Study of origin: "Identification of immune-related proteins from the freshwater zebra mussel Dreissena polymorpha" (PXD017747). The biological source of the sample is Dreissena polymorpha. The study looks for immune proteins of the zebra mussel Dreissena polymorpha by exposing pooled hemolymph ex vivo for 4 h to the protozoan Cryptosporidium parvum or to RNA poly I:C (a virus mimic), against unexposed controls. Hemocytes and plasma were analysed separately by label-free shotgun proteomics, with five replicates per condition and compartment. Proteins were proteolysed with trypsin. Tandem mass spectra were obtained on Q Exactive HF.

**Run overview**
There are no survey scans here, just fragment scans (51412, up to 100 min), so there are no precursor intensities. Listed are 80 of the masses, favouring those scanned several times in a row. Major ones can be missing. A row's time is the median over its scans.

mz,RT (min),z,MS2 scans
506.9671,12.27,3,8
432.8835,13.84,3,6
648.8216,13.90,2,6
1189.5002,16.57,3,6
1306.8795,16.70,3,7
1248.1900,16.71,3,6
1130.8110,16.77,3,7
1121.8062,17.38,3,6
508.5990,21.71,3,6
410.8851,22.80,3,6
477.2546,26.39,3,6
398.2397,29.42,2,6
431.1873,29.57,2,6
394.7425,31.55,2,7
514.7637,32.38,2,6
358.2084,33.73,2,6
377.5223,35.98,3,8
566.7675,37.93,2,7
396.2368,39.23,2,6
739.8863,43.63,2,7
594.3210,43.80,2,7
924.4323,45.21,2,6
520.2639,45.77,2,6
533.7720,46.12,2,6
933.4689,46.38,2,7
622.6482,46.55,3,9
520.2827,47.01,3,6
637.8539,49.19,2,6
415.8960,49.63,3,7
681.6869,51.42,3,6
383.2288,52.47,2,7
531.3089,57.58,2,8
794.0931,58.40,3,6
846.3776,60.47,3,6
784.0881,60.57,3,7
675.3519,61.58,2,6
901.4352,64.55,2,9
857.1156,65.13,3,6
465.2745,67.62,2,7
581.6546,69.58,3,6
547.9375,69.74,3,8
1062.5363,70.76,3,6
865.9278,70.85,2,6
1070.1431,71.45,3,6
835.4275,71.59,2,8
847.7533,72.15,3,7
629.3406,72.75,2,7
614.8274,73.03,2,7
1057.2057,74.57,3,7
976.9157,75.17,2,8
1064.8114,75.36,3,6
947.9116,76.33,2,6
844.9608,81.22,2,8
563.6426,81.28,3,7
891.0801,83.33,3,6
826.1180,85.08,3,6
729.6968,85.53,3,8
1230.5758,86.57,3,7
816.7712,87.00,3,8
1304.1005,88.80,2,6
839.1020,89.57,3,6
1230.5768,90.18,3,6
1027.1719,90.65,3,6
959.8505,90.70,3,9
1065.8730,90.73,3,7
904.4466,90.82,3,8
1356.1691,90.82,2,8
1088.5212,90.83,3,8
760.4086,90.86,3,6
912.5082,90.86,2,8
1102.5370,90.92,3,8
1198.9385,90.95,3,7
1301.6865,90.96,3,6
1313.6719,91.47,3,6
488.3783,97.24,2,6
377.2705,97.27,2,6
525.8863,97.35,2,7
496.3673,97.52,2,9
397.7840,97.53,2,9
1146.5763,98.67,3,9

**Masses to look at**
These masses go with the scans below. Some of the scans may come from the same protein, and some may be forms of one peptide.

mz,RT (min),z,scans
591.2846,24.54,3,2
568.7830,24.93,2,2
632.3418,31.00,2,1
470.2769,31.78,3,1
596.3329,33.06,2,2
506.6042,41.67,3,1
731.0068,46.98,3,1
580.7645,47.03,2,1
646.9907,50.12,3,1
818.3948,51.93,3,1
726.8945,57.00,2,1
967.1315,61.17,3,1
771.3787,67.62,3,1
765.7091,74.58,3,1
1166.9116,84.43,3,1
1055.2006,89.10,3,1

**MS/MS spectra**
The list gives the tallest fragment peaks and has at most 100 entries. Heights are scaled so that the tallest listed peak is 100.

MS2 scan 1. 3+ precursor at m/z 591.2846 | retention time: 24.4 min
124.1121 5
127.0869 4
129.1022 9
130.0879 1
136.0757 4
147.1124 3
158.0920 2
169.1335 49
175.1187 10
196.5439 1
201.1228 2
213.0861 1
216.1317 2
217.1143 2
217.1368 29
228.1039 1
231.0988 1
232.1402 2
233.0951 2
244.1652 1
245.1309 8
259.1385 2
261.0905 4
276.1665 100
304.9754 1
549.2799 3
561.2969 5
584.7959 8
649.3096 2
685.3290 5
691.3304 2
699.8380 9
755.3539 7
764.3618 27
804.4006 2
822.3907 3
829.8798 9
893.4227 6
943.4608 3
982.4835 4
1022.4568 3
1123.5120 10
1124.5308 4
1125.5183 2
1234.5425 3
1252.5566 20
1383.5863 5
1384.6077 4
Likeliest peptide: LMETEAHAGRDVADTR
Confidence in the match: near certain, 99%
From: Ankyrin (DPMN_032706, A0A9D4RKC4)
Interpreted peaks: y2+ at 276.1665 | a2+ at 217.1368 | y14++ at 764.3618 | y1+ at 175.1187 | y13++ at 699.8380 | y15++ at 829.8798 | b2+ at 245.1309 | y11++ at 584.7959 | y14-H2O++ at 755.3539 | y5+ at 561.2969 | int(ME) at 261.0905 | y9-NH3+ at 943.4608 | y10++ at 549.2799 | y1-NH3+ at 158.0920 | y12++ at 649.3096 | y2-NH3+ at 259.1385 | int(ME-CO) at 233.0951 | b13++ at 691.3304 | int(ET-H2O) at 213.0861 | int(ET) at 231.0988

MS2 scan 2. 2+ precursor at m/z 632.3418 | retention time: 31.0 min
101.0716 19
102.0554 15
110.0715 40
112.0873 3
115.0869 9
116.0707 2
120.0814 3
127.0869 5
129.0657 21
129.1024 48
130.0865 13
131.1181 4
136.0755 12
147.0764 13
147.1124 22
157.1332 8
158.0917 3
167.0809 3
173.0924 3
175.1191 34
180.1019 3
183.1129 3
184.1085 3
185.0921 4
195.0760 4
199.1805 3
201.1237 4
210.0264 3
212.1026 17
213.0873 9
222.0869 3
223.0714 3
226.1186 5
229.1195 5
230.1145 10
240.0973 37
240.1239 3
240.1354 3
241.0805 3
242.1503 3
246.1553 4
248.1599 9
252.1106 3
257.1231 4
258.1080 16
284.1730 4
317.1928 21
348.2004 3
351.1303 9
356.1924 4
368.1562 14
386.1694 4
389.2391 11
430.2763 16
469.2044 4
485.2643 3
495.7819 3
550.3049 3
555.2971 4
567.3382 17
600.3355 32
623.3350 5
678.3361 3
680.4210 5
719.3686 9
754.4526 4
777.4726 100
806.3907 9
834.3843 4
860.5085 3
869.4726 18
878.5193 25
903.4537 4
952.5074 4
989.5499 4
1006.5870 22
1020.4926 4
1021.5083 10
Likeliest peptide: EQQTPLHIAAR
Confidence in the match: near certain, 99%
From: Ankyrin (DPMN_032706, A0A9D4RKC4)
Interpreted peaks: y7+ at 777.4726 | imm H at 110.0715 | b2-H2O+ at 240.0973 | y1+ at 175.1191 | y8+ at 878.5193 | y9+ at 1006.5870 | y3+ at 317.1928 | imm Q at 101.0716 | y5+ at 567.3382 | y4+ at 430.2763 | b2+ at 258.1080 | a1+ at 102.0554 | b3-H2O+ at 368.1562 | y7++ at 389.2391 | a2+ at 230.1145 | precursor-H2O++ at 623.3350 | y6+ at 680.4210 | y5++ at 284.1730 | int(QQ) at 257.1231 | y2+ at 246.1553 | y9-NH3+ at 989.5499 | b4-H2O+ at 469.2044 | b3+ at 386.1694 | y5-NH3+ at 550.3049 | y8-H2O+ at 860.5085 | imm R-NH3 at 112.0873 | int(PLH) at 348.2004 | b2-NH3+ at 241.0805 | y1-NH3+ at 158.0917

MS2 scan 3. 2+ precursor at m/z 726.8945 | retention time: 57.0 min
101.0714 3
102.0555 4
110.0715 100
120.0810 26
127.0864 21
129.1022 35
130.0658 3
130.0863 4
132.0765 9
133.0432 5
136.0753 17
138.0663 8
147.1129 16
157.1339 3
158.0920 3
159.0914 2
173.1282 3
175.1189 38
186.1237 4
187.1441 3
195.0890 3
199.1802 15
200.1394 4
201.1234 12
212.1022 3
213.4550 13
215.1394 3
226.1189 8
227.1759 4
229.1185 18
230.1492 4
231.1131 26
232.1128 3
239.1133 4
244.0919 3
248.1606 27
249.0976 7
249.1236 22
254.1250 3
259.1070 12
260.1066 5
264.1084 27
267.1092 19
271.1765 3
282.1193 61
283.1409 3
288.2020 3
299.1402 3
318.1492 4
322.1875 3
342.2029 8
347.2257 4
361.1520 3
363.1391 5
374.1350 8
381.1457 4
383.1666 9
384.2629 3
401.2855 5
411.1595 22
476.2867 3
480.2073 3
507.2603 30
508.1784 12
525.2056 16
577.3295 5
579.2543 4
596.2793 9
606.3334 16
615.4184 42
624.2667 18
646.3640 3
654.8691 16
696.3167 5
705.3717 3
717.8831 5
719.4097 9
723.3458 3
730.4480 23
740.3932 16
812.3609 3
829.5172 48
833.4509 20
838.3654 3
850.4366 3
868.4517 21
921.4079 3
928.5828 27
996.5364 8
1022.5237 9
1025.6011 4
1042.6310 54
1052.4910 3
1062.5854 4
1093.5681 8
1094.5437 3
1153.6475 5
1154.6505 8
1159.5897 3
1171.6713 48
Likeliest peptide: SGHENVVDTLLIR
Confidence in the match: near certain, 99%
From: Ankyrin (DPMN_032706, A0A9D4RKC4)
Interpreted peaks: imm H at 110.0715 | b3+ at 282.1193 | y9+ at 1042.6310 | y7+ at 829.5172 | y10+ at 1171.6713 | y5+ at 615.4184 | y1+ at 175.1189 | y8+ at 928.5828 | b3-H2O+ at 264.1084 | y6+ at 730.4480 | b4+ at 411.1595 | int(HE) at 267.1092 | b6+ at 624.2667 | b5+ at 525.2056 | y11++ at 654.8691 | int(LL-CO) at 199.1802 | b5-NH3+ at 508.1784 | a6+ at 596.2793 | a4+ at 383.1666 | y10-NH3+ at 1154.6505 | int(HE-H2O) at 249.0976 | precursor-H2O++ at 717.8831 | y3+ at 401.2855 | y10-H2O+ at 1153.6475 | y10-H2O++ at 577.3295 | int(HE-CO) at 239.1133 | y9-NH3+ at 1025.6011 | imm E at 102.0555 | int(LL) at 227.1759 | b9-H2O+ at 921.4079 | y2-NH3+ at 271.1765 | int(GH) at 195.0890 | b7+ at 723.3458 | b8+ at 838.3654 | y3-NH3+ at 384.2629 | y2+ at 288.2020 | int(TL) at 215.1394 | b10+ at 1052.4910 | int(EN) at 244.0919 | a3+ at 254.1250 | y1-NH3+ at 158.0920 | int(TL-CO) at 187.1441 | y11-NH3++ at 646.3640

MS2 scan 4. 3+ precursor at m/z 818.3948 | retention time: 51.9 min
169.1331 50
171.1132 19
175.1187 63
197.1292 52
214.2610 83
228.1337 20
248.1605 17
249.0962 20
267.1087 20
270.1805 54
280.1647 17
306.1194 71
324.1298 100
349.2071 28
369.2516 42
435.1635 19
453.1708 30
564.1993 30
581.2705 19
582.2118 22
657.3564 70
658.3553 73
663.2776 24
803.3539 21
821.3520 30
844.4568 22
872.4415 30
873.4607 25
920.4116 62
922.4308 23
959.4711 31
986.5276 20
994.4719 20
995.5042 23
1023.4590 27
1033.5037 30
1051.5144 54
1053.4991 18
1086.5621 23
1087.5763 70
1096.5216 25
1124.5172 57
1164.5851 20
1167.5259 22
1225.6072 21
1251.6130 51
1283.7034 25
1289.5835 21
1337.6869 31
Likeliest peptide: EGHEEVASVLLEHDANLNM(ox)TTK
Confidence in the match: very likely, 90%
From: Ankyrin (DPMN_032706, A0A9D4RKC4)
Interpreted peaks: b3+ at 324.1298 | b3-H2O+ at 306.1194 | b9-H2O+ at 920.4116 | b10+ at 1051.5144 | y9-CH4SO+ at 959.4711 | b8-H2O+ at 821.3520 | b4+ at 453.1708 | b5-H2O+ at 564.1993 | b10-H2O+ at 1033.5037 | y3+ at 349.2071 | y9+ at 1023.4590 | b6-H2O+ at 663.2776 | b17++ at 922.4308 | b5+ at 582.2118 | y11+ at 1289.5835 | b11+ at 1164.5851 | b4-H2O+ at 435.1635 | y2+ at 248.1605

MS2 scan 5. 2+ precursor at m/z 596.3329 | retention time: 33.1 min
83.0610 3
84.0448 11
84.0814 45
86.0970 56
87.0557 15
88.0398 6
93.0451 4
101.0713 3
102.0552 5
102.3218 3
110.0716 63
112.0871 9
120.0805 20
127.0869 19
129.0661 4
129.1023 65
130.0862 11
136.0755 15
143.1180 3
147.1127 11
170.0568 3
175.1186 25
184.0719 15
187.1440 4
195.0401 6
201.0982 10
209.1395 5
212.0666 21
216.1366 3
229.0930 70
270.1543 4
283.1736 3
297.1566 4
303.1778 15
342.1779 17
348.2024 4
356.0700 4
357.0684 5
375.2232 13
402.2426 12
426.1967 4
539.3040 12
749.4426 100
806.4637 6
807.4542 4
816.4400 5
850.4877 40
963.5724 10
Likeliest peptide: NNITPLHVAGR
Confidence in the match: near certain, 99%
From: Ankyrin (DPMN_032706, A0A9D4RKC4)
Interpreted peaks: y7+ at 749.4426 | b2+ at 229.0930 | imm H at 110.0716 | imm L/I at 86.0970 | y8+ at 850.4877 | y1+ at 175.1186 | b2-NH3+ at 212.0666 | b3+ at 342.1779 | y3+ at 303.1778 | a1+ at 87.0557 | y7++ at 375.2232 | y5+ at 539.3040 | y4+ at 402.2426 | a2+ at 201.0982 | y9+ at 963.5724 | imm R-NH3 at 112.0871 | b4-NH3+ at 426.1967 | int(PLH) at 348.2024 | y5++ at 270.1543 | int(AG) at 129.0661 | int(AG-CO) at 101.0713

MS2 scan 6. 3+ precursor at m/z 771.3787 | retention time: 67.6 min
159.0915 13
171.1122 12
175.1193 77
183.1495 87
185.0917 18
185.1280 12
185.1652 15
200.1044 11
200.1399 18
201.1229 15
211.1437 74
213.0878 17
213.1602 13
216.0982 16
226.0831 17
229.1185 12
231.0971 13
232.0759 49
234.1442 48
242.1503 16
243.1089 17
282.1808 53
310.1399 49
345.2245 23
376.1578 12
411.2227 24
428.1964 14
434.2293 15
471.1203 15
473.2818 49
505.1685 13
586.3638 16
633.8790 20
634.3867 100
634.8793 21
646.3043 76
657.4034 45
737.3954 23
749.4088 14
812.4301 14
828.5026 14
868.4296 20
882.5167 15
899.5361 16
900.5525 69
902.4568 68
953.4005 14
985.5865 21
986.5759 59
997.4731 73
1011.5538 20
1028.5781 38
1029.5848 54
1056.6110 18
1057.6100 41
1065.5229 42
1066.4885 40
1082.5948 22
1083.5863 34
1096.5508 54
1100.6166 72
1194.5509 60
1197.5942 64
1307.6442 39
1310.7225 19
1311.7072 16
Likeliest peptide: NQM(ox)DIATTLLEYGAKPDAESK as its M+1 isotope
Confidence in the match: very likely, 90%
From: Ankyrin (DPMN_032706, A0A9D4RKC4)
Interpreted peaks: y6+ at 646.3043 | y9+ at 902.4568 | y11+ at 1194.5509 | y2+ at 234.1442 | y10+ at 1065.5229 | y12+ at 1307.6442 | b2-NH3+ at 226.0831 | b2+ at 243.1089 | y4+ at 434.2293 | b4+ at 505.1685

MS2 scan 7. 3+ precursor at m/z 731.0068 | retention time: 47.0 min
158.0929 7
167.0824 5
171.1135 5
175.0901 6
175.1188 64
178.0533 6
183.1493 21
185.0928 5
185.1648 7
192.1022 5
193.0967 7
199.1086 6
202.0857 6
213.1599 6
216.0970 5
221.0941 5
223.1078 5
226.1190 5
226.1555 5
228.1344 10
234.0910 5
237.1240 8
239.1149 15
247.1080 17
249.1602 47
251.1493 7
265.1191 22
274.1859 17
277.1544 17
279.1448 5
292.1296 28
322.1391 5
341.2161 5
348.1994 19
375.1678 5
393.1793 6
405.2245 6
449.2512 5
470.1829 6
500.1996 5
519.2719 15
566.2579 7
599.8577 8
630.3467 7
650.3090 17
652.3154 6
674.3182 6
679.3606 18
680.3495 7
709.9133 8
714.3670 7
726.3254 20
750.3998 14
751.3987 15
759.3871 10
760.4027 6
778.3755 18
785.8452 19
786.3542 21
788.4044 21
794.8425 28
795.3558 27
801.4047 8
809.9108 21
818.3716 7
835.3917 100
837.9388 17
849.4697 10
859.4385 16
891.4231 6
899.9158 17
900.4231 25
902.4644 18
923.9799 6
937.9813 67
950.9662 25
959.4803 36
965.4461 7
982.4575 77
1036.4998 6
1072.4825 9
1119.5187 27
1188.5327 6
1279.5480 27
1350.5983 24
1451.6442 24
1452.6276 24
Likeliest peptide: AGYTPLHTAC(cam)HFGQMNMVR
Confidence in the match: near certain, 99%
From: Ankyrin (DPMN_032706, A0A9D4RKC4)
Interpreted peaks: y7+ at 835.3917 | y8+ at 982.4575 | y1+ at 175.1188 | b3+ at 292.1296 | y13++ at 794.8425 | y9+ at 1119.5187 | y10+ at 1279.5480 | y15++ isotope at 900.4231 | y12+ at 1451.6442 | y11+ at 1350.5983 | int(YT) at 265.1191 | y12++ at 726.3254 | y13-H2O++ at 785.8452 | y6+ at 778.3755 | y2+ at 274.1859 | y15++ at 899.9158 | y5+ at 650.3090 | int(YT-H2O) at 247.1080 | y4+ at 519.2719 | int(HT) at 239.1149 | b10+ at 1072.4825 | int(YT-CO) at 237.1240 | int(LH) at 251.1493 | y7-NH3+ at 818.3716 | int(GY-CO) at 193.0967 | y1-NH3+ at 158.0929 | y8-NH3+ at 965.4461 | b4+ at 393.1793 | y3+ at 405.2245 | int(HTAC(cam)) at 470.1829 | int(TP) at 199.1086 | y15-NH3++ at 891.4231 | int(GYT) at 322.1391 | int(TP-CO) at 171.1135 | int(TPLH) at 449.2512 | b4-H2O+ at 375.1678 | int(GY) at 221.0941

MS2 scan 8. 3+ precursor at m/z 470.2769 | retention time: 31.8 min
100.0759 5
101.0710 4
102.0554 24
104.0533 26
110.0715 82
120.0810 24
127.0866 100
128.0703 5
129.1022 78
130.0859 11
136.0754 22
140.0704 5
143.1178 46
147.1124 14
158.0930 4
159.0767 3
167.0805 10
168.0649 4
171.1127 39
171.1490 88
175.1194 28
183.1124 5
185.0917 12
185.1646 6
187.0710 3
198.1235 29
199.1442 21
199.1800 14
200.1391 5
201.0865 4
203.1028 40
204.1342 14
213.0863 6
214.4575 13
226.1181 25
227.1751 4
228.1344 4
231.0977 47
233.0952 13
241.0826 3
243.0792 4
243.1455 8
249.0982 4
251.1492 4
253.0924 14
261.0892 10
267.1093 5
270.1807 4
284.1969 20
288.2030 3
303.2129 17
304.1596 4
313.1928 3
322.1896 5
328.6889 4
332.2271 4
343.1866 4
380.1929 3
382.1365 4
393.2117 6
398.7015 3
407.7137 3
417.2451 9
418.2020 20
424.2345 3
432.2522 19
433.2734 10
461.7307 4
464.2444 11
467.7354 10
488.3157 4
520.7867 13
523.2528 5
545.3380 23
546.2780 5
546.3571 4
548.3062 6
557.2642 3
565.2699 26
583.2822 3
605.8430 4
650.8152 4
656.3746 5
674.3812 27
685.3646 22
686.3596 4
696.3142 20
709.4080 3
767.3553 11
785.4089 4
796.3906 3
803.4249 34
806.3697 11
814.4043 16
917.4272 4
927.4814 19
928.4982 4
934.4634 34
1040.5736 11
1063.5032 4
Likeliest peptide: VVAVLLEHDTKGK
Confidence in the match: near certain, 99%
From: Ankyrin (DPMN_032706, A0A9D4RKC4)
Interpreted peaks: a2+ at 171.1490 | imm H at 110.0715 | y1-H2O+ at 129.1022 | imm E at 102.0554 | y6+ at 685.3646 | b2+ at 199.1442 | int(AVL) at 284.1969 | y8+ at 927.4814 | y7+ at 814.4043 | y2+ at 204.1342 | y1+ at 147.1124 | y9++ at 520.7867 | y1-NH3+ at 130.0859 | y9+ at 1040.5736 | y8++ at 464.2444 | y4+ at 433.2734 | y5+ at 548.3062 | int(EHD) at 382.1365 | y11++ at 605.8430 | y3+ at 332.2271 | y6++ at 343.1866 | b3+ at 270.1807 | y7-H2O+ at 796.3906 | y7-H2O++ at 398.7015 | y7++ at 407.7137 | int(LEH) at 380.1929

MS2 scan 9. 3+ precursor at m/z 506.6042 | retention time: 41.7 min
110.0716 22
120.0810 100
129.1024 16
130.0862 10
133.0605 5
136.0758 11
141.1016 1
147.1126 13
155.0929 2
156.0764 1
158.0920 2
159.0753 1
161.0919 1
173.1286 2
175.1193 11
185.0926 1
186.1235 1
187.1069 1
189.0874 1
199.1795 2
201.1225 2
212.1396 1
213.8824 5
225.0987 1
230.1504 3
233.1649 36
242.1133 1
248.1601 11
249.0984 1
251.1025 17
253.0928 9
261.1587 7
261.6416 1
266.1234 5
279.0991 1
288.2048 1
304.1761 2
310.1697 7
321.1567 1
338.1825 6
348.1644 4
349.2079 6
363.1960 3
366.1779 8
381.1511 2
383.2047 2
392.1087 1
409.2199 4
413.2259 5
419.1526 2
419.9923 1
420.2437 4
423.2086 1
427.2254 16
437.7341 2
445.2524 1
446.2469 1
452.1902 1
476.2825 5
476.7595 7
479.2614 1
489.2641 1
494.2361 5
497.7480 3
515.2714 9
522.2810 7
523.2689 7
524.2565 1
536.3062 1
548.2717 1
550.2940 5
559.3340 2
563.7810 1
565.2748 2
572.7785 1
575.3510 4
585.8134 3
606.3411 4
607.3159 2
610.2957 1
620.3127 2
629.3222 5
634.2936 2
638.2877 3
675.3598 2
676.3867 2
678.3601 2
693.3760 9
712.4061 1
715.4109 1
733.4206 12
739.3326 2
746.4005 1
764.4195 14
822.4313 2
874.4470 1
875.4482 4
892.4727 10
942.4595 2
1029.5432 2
Likeliest peptide: FLLDHQASVSATTK
Confidence in the match: near certain, 99%
From: Ankyrin (DPMN_032706, A0A9D4RKC4)
Interpreted peaks: imm F at 120.0810 | a2+ at 233.1649 | imm H at 110.0716 | y1-H2O+ at 129.1024 | y8+ at 764.4195 | y1+ at 147.1126 | y2+ at 248.1601 | y1-NH3+ at 130.0862 | y9+ at 892.4727 | int(DH) at 253.0928 | y7+ at 693.3760 | y10++ at 515.2714 | int(LDH) at 366.1779 | b2+ at 261.1587 | y7-H2O++ at 338.1825 | y3+ at 349.2079 | int(LDHQ) at 494.2361 | int(HQ) at 266.1234 | y12++ at 629.3222 | y4+ at 420.2437 | y9-NH3+ at 875.4482 | y6+ at 606.3411 | b9-NH3++ at 497.7480 | y2-H2O+ at 230.1504 | int(DHQ) at 381.1511 | y7-H2O+ at 675.3598 | y10+ at 1029.5432 | y12-H2O++ at 620.3127 | y9-H2O++ at 437.7341 | int(SV) at 187.1069 | y8-H2O+ at 746.4005 | int(DH-CO) at 225.0987 | y11-H2O++ at 563.7810 | y9-H2O+ at 874.4470 | int(LLDH) at 479.2614 | b4+ at 489.2641 | y11++ at 572.7785 | int(DHQA) at 452.1902 | int(AS) at 159.0753

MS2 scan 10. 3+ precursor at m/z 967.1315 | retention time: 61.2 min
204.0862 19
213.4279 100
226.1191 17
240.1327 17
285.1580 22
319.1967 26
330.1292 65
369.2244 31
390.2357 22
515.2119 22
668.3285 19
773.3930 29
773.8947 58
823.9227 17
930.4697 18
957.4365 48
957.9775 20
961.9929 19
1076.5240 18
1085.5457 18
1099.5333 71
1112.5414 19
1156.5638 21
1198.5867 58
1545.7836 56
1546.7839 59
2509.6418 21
Likeliest peptide: ANVDDVTM(ox)DYLTPLHVAAHC(cam)GNVATAK
Confidence in the match: very likely, 90%
From: Ankyrin (DPMN_032706, A0A9D4RKC4)
Interpreted peaks: y11+ at 1099.5333 | int(VDD) at 330.1292 | y15+ isotope at 1546.7839 | y12+ at 1198.5867 | y15+ at 1545.7836 | y15++ at 773.3930 | y3+ at 319.1967 | y4+ at 390.2357 | b3+ at 285.1580 | b5+ at 515.2119 | y13++ at 668.3285 | y18++ at 961.9929 | y16++ at 823.9227

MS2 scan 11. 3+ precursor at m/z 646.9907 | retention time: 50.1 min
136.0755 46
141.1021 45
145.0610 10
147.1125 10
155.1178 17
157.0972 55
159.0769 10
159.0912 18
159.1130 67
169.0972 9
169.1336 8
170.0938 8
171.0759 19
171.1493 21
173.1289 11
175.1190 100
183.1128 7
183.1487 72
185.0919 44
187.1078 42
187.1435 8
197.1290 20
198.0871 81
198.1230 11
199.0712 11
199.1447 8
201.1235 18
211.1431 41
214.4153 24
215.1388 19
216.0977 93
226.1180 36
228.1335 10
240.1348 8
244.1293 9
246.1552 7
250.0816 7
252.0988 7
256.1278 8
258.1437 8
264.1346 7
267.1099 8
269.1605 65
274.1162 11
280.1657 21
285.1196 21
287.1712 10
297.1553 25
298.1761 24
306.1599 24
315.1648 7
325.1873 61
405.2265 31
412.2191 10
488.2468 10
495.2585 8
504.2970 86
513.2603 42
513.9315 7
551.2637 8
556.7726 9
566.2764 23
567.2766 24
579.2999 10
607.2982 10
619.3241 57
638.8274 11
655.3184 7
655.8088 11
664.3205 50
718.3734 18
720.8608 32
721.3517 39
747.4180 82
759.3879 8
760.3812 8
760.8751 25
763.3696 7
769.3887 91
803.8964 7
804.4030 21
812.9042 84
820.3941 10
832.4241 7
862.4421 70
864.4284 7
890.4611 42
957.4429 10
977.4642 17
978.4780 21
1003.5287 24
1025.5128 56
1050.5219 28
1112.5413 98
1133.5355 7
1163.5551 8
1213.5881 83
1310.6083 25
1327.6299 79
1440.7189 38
Likeliest peptide: AGSVSPLNTSYDKDVVMR
Confidence in the match: near certain, 99%
From: Ankyrin (DPMN_032706, A0A9D4RKC4)
Interpreted peaks: y1+ at 175.1190 | y9+ at 1112.5413 | b3+ at 216.0977 | y13++ at 769.3887 | y4+ at 504.2970 | y14++ at 812.9042 | y10+ at 1213.5881 | y6+ at 747.4180 | b3-H2O+ at 198.0871 | y11+ at 1327.6299 | int(PL-CO) at 183.1487 | y7+ at 862.4421 | int(SV-CO) at 159.1130 | int(PLN) at 325.1873 | y5+ at 619.3241 | y8+ at 1025.5128 | int(SP-CO) at 157.0972 | y11++ at 664.3205 | imm Y at 136.0755 | int(SP) at 185.0919 | int(SV) at 187.1078 | y8++ at 513.2603 | int(PL) at 211.1431 | y12+ at 1440.7189 | y12++ at 720.8608 | y3+ at 405.2265 | y11-NH3+ at 1310.6083 | y13-NH3++ at 760.8751 | b4-H2O+ at 297.1553 | int(SPL) at 298.1761 | y2+ at 306.1599 | int(VV-CO) at 171.1493 | int(SPL-H2O) at 280.1657 | y11-NH3++ at 655.8088 | int(LN) at 228.1335 | int(SPLN) at 412.2191 | a4+ at 287.1712 | y10++ at 607.2982 | int(GS) at 145.0610 | y9++ at 556.7726 | int(DK) at 244.1293 | int(SV-H2O) at 169.0972 | int(VV) at 199.1447 | y13-H2O++ at 760.3812 | b4+ at 315.1648 | y14-H2O++ at 803.8964 | y11-H2O++ at 655.3184

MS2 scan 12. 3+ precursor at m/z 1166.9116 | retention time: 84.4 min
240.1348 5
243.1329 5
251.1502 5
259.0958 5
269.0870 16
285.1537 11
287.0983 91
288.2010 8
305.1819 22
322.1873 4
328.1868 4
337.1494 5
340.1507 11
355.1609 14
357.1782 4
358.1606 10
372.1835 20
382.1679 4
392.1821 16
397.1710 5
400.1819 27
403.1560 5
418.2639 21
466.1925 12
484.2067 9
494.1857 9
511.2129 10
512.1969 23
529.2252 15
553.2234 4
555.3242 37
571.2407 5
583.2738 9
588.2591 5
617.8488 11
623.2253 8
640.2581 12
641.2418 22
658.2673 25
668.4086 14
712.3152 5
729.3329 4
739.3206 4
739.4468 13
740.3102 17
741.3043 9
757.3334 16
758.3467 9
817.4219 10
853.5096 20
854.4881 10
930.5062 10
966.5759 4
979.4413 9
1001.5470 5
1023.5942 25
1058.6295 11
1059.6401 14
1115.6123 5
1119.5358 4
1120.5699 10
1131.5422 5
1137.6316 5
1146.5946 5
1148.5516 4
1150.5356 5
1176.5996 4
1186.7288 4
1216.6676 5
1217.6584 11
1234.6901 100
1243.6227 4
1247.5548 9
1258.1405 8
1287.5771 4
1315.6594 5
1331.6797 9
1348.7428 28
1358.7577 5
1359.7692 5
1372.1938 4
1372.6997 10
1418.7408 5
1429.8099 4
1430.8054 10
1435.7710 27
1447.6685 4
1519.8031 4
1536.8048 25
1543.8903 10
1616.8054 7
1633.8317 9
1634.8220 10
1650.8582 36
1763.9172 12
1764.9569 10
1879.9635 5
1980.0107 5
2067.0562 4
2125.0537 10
Likeliest peptide: DGNLEEVLDYLNGSTDINTSNPNGLNALHLASK
Confidence in the match: very likely, 90%
From: Ankyrin (DPMN_032706, A0A9D4RKC4)
Interpreted peaks: y12+ at 1234.6901 | b3+ at 287.0983 | y5+ at 555.3242 | y16+ at 1650.8582 | y13+ at 1348.7428 | y14+ at 1435.7710 | b4+ at 400.1819 | b6+ at 658.2673 | y15+ at 1536.8048 | y10+ at 1023.5942 | b5-NH3+ at 512.1969 | b6-NH3+ at 641.2418 | y3+ at 305.1819 | y4+ at 418.2639 | b7-NH3+ at 740.3102 | b3-H2O+ at 269.0870 | b7+ at 757.3334 | int(LDY) at 392.1821 | b5+ at 529.2252 | y6+ at 668.4086 | y7+ at 739.4468 | b6-H2O+ at 640.2581 | y12-NH3+ at 1217.6584 | int(EEV-H2O) at 340.1507 | y12++ at 617.8488 | int(GNL) at 285.1537 | y16-NH3+ isotope at 1634.8220 | b5-H2O+ at 511.2129 | int(EEV) at 358.1606 | y16-NH3++ at 817.4219 | y16-NH3+ at 1633.8317 | int(LE) at 243.1329 | y11+ at 1137.6316 | y14-NH3+ at 1418.7408 | y12-H2O+ at 1216.6676 | y19+ at 1980.0107 | int(LH) at 251.1502 | int(VLD) at 328.1868 | y20+ at 2067.0562 | b7-H2O+ at 739.3206 | y9+ at 966.5759 | int(ALH) at 322.1873 | int(NLE) at 357.1782 | b4-H2O+ at 382.1679

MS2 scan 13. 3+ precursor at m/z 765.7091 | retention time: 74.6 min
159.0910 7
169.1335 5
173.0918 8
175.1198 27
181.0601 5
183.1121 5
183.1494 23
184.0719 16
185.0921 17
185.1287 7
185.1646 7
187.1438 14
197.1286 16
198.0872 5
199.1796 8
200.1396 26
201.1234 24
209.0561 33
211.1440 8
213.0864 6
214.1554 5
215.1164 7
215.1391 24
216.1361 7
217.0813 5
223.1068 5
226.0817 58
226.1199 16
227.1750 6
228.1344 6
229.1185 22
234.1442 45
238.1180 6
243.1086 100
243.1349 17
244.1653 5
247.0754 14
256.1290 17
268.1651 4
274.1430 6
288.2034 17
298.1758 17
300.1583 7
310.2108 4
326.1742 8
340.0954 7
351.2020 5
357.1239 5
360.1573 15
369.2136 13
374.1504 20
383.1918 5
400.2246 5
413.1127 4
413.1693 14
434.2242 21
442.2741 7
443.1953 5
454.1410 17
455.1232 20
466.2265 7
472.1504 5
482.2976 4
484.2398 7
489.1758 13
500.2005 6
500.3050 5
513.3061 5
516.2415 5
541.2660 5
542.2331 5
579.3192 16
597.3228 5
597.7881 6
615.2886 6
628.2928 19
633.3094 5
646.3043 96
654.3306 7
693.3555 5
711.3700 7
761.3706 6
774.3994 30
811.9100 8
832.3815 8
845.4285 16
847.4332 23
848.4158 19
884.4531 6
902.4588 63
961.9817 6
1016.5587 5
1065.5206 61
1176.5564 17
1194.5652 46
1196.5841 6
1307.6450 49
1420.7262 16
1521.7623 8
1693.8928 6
Likeliest peptide: NQMDIATTLLEYGAKPDAESK
Confidence in the match: near certain, 99%
From: Ankyrin (DPMN_032706, A0A9D4RKC4)
Interpreted peaks: b2+ at 243.1086 | y6+ at 646.3043 | y9+ at 902.4588 | y10+ at 1065.5206 | b2-NH3+ at 226.0817 | y12+ at 1307.6450 | y11+ at 1194.5652 | y2+ at 234.1442 | y7+ at 774.3994 | int(AK) at 200.1396 | int(TL) at 215.1391 | int(DI-CO) at 201.1234 | y16++ at 847.4332 | int(DI) at 229.1185 | y4+ at 434.2242 | b3+ at 374.1504 | y6-H2O+ at 628.2928 | int(PD-CO) at 185.0921 | y11-H2O+ at 1176.5564 | int(LE) at 243.1349 | y8+ at 845.4285 | y13+ at 1420.7262 | int(TL-H2O) at 197.1286 | int(MDI) at 360.1573 | int(PDAE) at 413.1693 | int(MD) at 247.0754 | int(TL-CO) at 187.1438 | b4+ at 489.1758 | y15++ at 811.9100 | y14+ at 1521.7623 | y3-H2O++ at 173.0918 | int(LL-CO) at 199.1796 | y12++ at 654.3306 | y2-H2O+ at 216.1361 | int(IA) at 185.1287 | a2+ at 215.1164 | y9-H2O+ at 884.4531 | int(PD) at 213.0864 | y11++ at 597.7881 | int(LL) at 227.1750 | int(PDAES) at 500.2005 | b3-NH3+ at 357.1239 | b4-NH3+ at 472.1504 | int(ES) at 217.0813

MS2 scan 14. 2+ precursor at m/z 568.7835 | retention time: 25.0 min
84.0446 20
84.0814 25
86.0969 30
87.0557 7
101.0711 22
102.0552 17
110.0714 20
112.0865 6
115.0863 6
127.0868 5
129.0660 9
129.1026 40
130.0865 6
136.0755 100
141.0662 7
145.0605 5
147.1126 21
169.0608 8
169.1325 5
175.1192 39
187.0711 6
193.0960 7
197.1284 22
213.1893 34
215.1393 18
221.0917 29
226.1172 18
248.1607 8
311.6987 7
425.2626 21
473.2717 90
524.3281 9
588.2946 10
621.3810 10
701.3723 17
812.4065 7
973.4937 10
Likeliest peptide: YGSQIDPQTK
Confidence in the match: near certain, 99%
From: Ankyrin (DPMN_032706, A0A9D4RKC4)
Interpreted peaks: imm Y at 136.0755 | y4+ at 473.2717 | y1-H2O+ at 129.1026 | imm L/I at 86.0969 | b2+ at 221.0917 | imm K-NH3 at 84.0814 | imm Q at 101.0711 | y1+ at 147.1126 | imm Q-NH3 at 84.0446 | int(PQ) at 226.1172 | y5+ at 588.2946 | y9+ at 973.4937 | y2+ at 248.1607 | y7-NH3+ at 812.4065 | a2+ at 193.0960 | y1-NH3+ at 130.0865 | int(GS) at 145.0605

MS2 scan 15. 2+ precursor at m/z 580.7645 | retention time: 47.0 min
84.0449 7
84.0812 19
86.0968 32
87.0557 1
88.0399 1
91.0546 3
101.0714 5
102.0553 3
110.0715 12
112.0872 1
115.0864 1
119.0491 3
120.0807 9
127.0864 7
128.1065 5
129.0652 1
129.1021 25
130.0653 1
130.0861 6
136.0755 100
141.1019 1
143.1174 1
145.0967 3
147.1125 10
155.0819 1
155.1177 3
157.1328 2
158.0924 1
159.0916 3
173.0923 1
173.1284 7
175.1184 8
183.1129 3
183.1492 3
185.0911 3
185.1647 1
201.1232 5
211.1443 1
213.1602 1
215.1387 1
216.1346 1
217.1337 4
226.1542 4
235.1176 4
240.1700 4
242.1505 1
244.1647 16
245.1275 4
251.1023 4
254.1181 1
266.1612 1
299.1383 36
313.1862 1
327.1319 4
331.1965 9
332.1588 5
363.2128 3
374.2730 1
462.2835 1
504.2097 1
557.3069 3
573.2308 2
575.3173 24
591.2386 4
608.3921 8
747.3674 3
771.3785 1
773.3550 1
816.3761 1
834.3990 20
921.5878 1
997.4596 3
Likeliest peptide: YYSGDPFSPK
Confidence in the match: near certain, 99%
From: Ankyrin (DPMN_032706, A0A9D4RKC4)
Interpreted peaks: imm Y at 136.0755 | a2+ at 299.1383 | y1-H2O+ at 129.1021 | y5+ at 575.3173 | y8+ at 834.3990 | imm K-NH3 at 84.0812 | y2+ at 244.1647 | y1+ at 147.1125 | y3+ at 331.1965 | imm F at 120.0807 | y1-NH3+ at 130.0861 | int(PFS) at 332.1588 | int(YS) at 251.1023 | int(PF) at 245.1275 | b2+ at 327.1319 | int(PF-CO) at 217.1337 | y2-H2O+ at 226.1542 | y9+ at 997.4596 | y7+ at 747.3674 | y5-H2O+ at 557.3069 | int(SP) at 185.0911 | y3-H2O+ at 313.1862 | imm D at 88.0399

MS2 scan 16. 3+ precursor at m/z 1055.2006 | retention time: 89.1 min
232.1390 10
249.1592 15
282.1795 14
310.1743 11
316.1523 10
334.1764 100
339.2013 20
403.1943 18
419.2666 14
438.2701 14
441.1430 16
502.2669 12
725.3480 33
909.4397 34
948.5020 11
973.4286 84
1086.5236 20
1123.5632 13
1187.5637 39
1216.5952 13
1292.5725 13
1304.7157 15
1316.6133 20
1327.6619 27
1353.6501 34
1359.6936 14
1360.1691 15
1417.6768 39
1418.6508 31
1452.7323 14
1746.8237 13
Likeliest peptide: LGYISVVDTLKDITEVTETITM(ox)GDDKYK
Confidence in the match: very likely, 90%
From: Ankyrin (DPMN_032706, A0A9D4RKC4)
Interpreted peaks: b3+ at 334.1764 | y8+ at 973.4286 | y12+ at 1417.6768 | y10+ at 1187.5637 | y12-CH4SO+ at 1353.6501 | y6+ at 725.3480 | y11+ at 1316.6133 | y9+ at 1086.5236 | b12+ at 1304.7157 | y3+ at 438.2701 | y13-CH4SO+ at 1452.7323 | y10-CH4SO+ at 1123.5632 | y21++ at 1216.5952 | y15+ at 1746.8237 | b9+ at 948.5020 | y2+ at 310.1743 | int(VDT) at 316.1523

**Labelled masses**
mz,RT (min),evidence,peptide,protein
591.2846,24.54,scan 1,LMETEAHAGRDVADTR,Ankyrin (A0A9D4RKC4)
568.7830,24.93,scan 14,YGSQIDPQTK,Ankyrin (A0A9D4RKC4)
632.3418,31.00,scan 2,EQQTPLHIAAR,Ankyrin (A0A9D4RKC4)
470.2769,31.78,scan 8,VVAVLLEHDTKGK,Ankyrin (A0A9D4RKC4)
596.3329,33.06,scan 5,NNITPLHVAGR,Ankyrin (A0A9D4RKC4)
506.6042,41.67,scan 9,FLLDHQASVSATTK,Ankyrin (A0A9D4RKC4)
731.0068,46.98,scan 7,AGYTPLHTAC(cam)HFGQMNMVR,Ankyrin (A0A9D4RKC4)
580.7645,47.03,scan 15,YYSGDPFSPK,Ankyrin (A0A9D4RKC4)
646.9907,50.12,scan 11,AGSVSPLNTSYDKDVVMR,Ankyrin (A0A9D4RKC4)
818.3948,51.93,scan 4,EGHEEVASVLLEHDANLNM(ox)TTK,Ankyrin (A0A9D4RKC4)
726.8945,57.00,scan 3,SGHENVVDTLLIR,Ankyrin (A0A9D4RKC4)
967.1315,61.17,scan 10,ANVDDVTM(ox)DYLTPLHVAAHC(cam)GNVATAK,Ankyrin (A0A9D4RKC4)
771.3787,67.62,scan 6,NQM(ox)DIATTLLEYGAKPDAESK as its M+1 isotope,Ankyrin (A0A9D4RKC4)
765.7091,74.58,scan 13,NQMDIATTLLEYGAKPDAESK,Ankyrin (A0A9D4RKC4)
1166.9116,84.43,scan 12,DGNLEEVLDYLNGSTDINTSNPNGLNALHLASK,Ankyrin (A0A9D4RKC4)
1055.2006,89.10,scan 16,LGYISVVDTLKDITEVTETITM(ox)GDDKYK,Ankyrin (A0A9D4RKC4)

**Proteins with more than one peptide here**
- Scans 1, 2, 3, 4, 5, 6, 7, 8, 9, 10, 11, 12, 13, 14, 15 and 16: 15 peptides of Ankyrin (DPMN_032706, A0A9D4RKC4). These scans cover residues 26-58, 163-175, 243-253, 287-299, 334-360, 474-484, 518-539, 618-638, 705-747, 792-819, 877-894, 932-941 and 1013-1028 of its 1138 residues.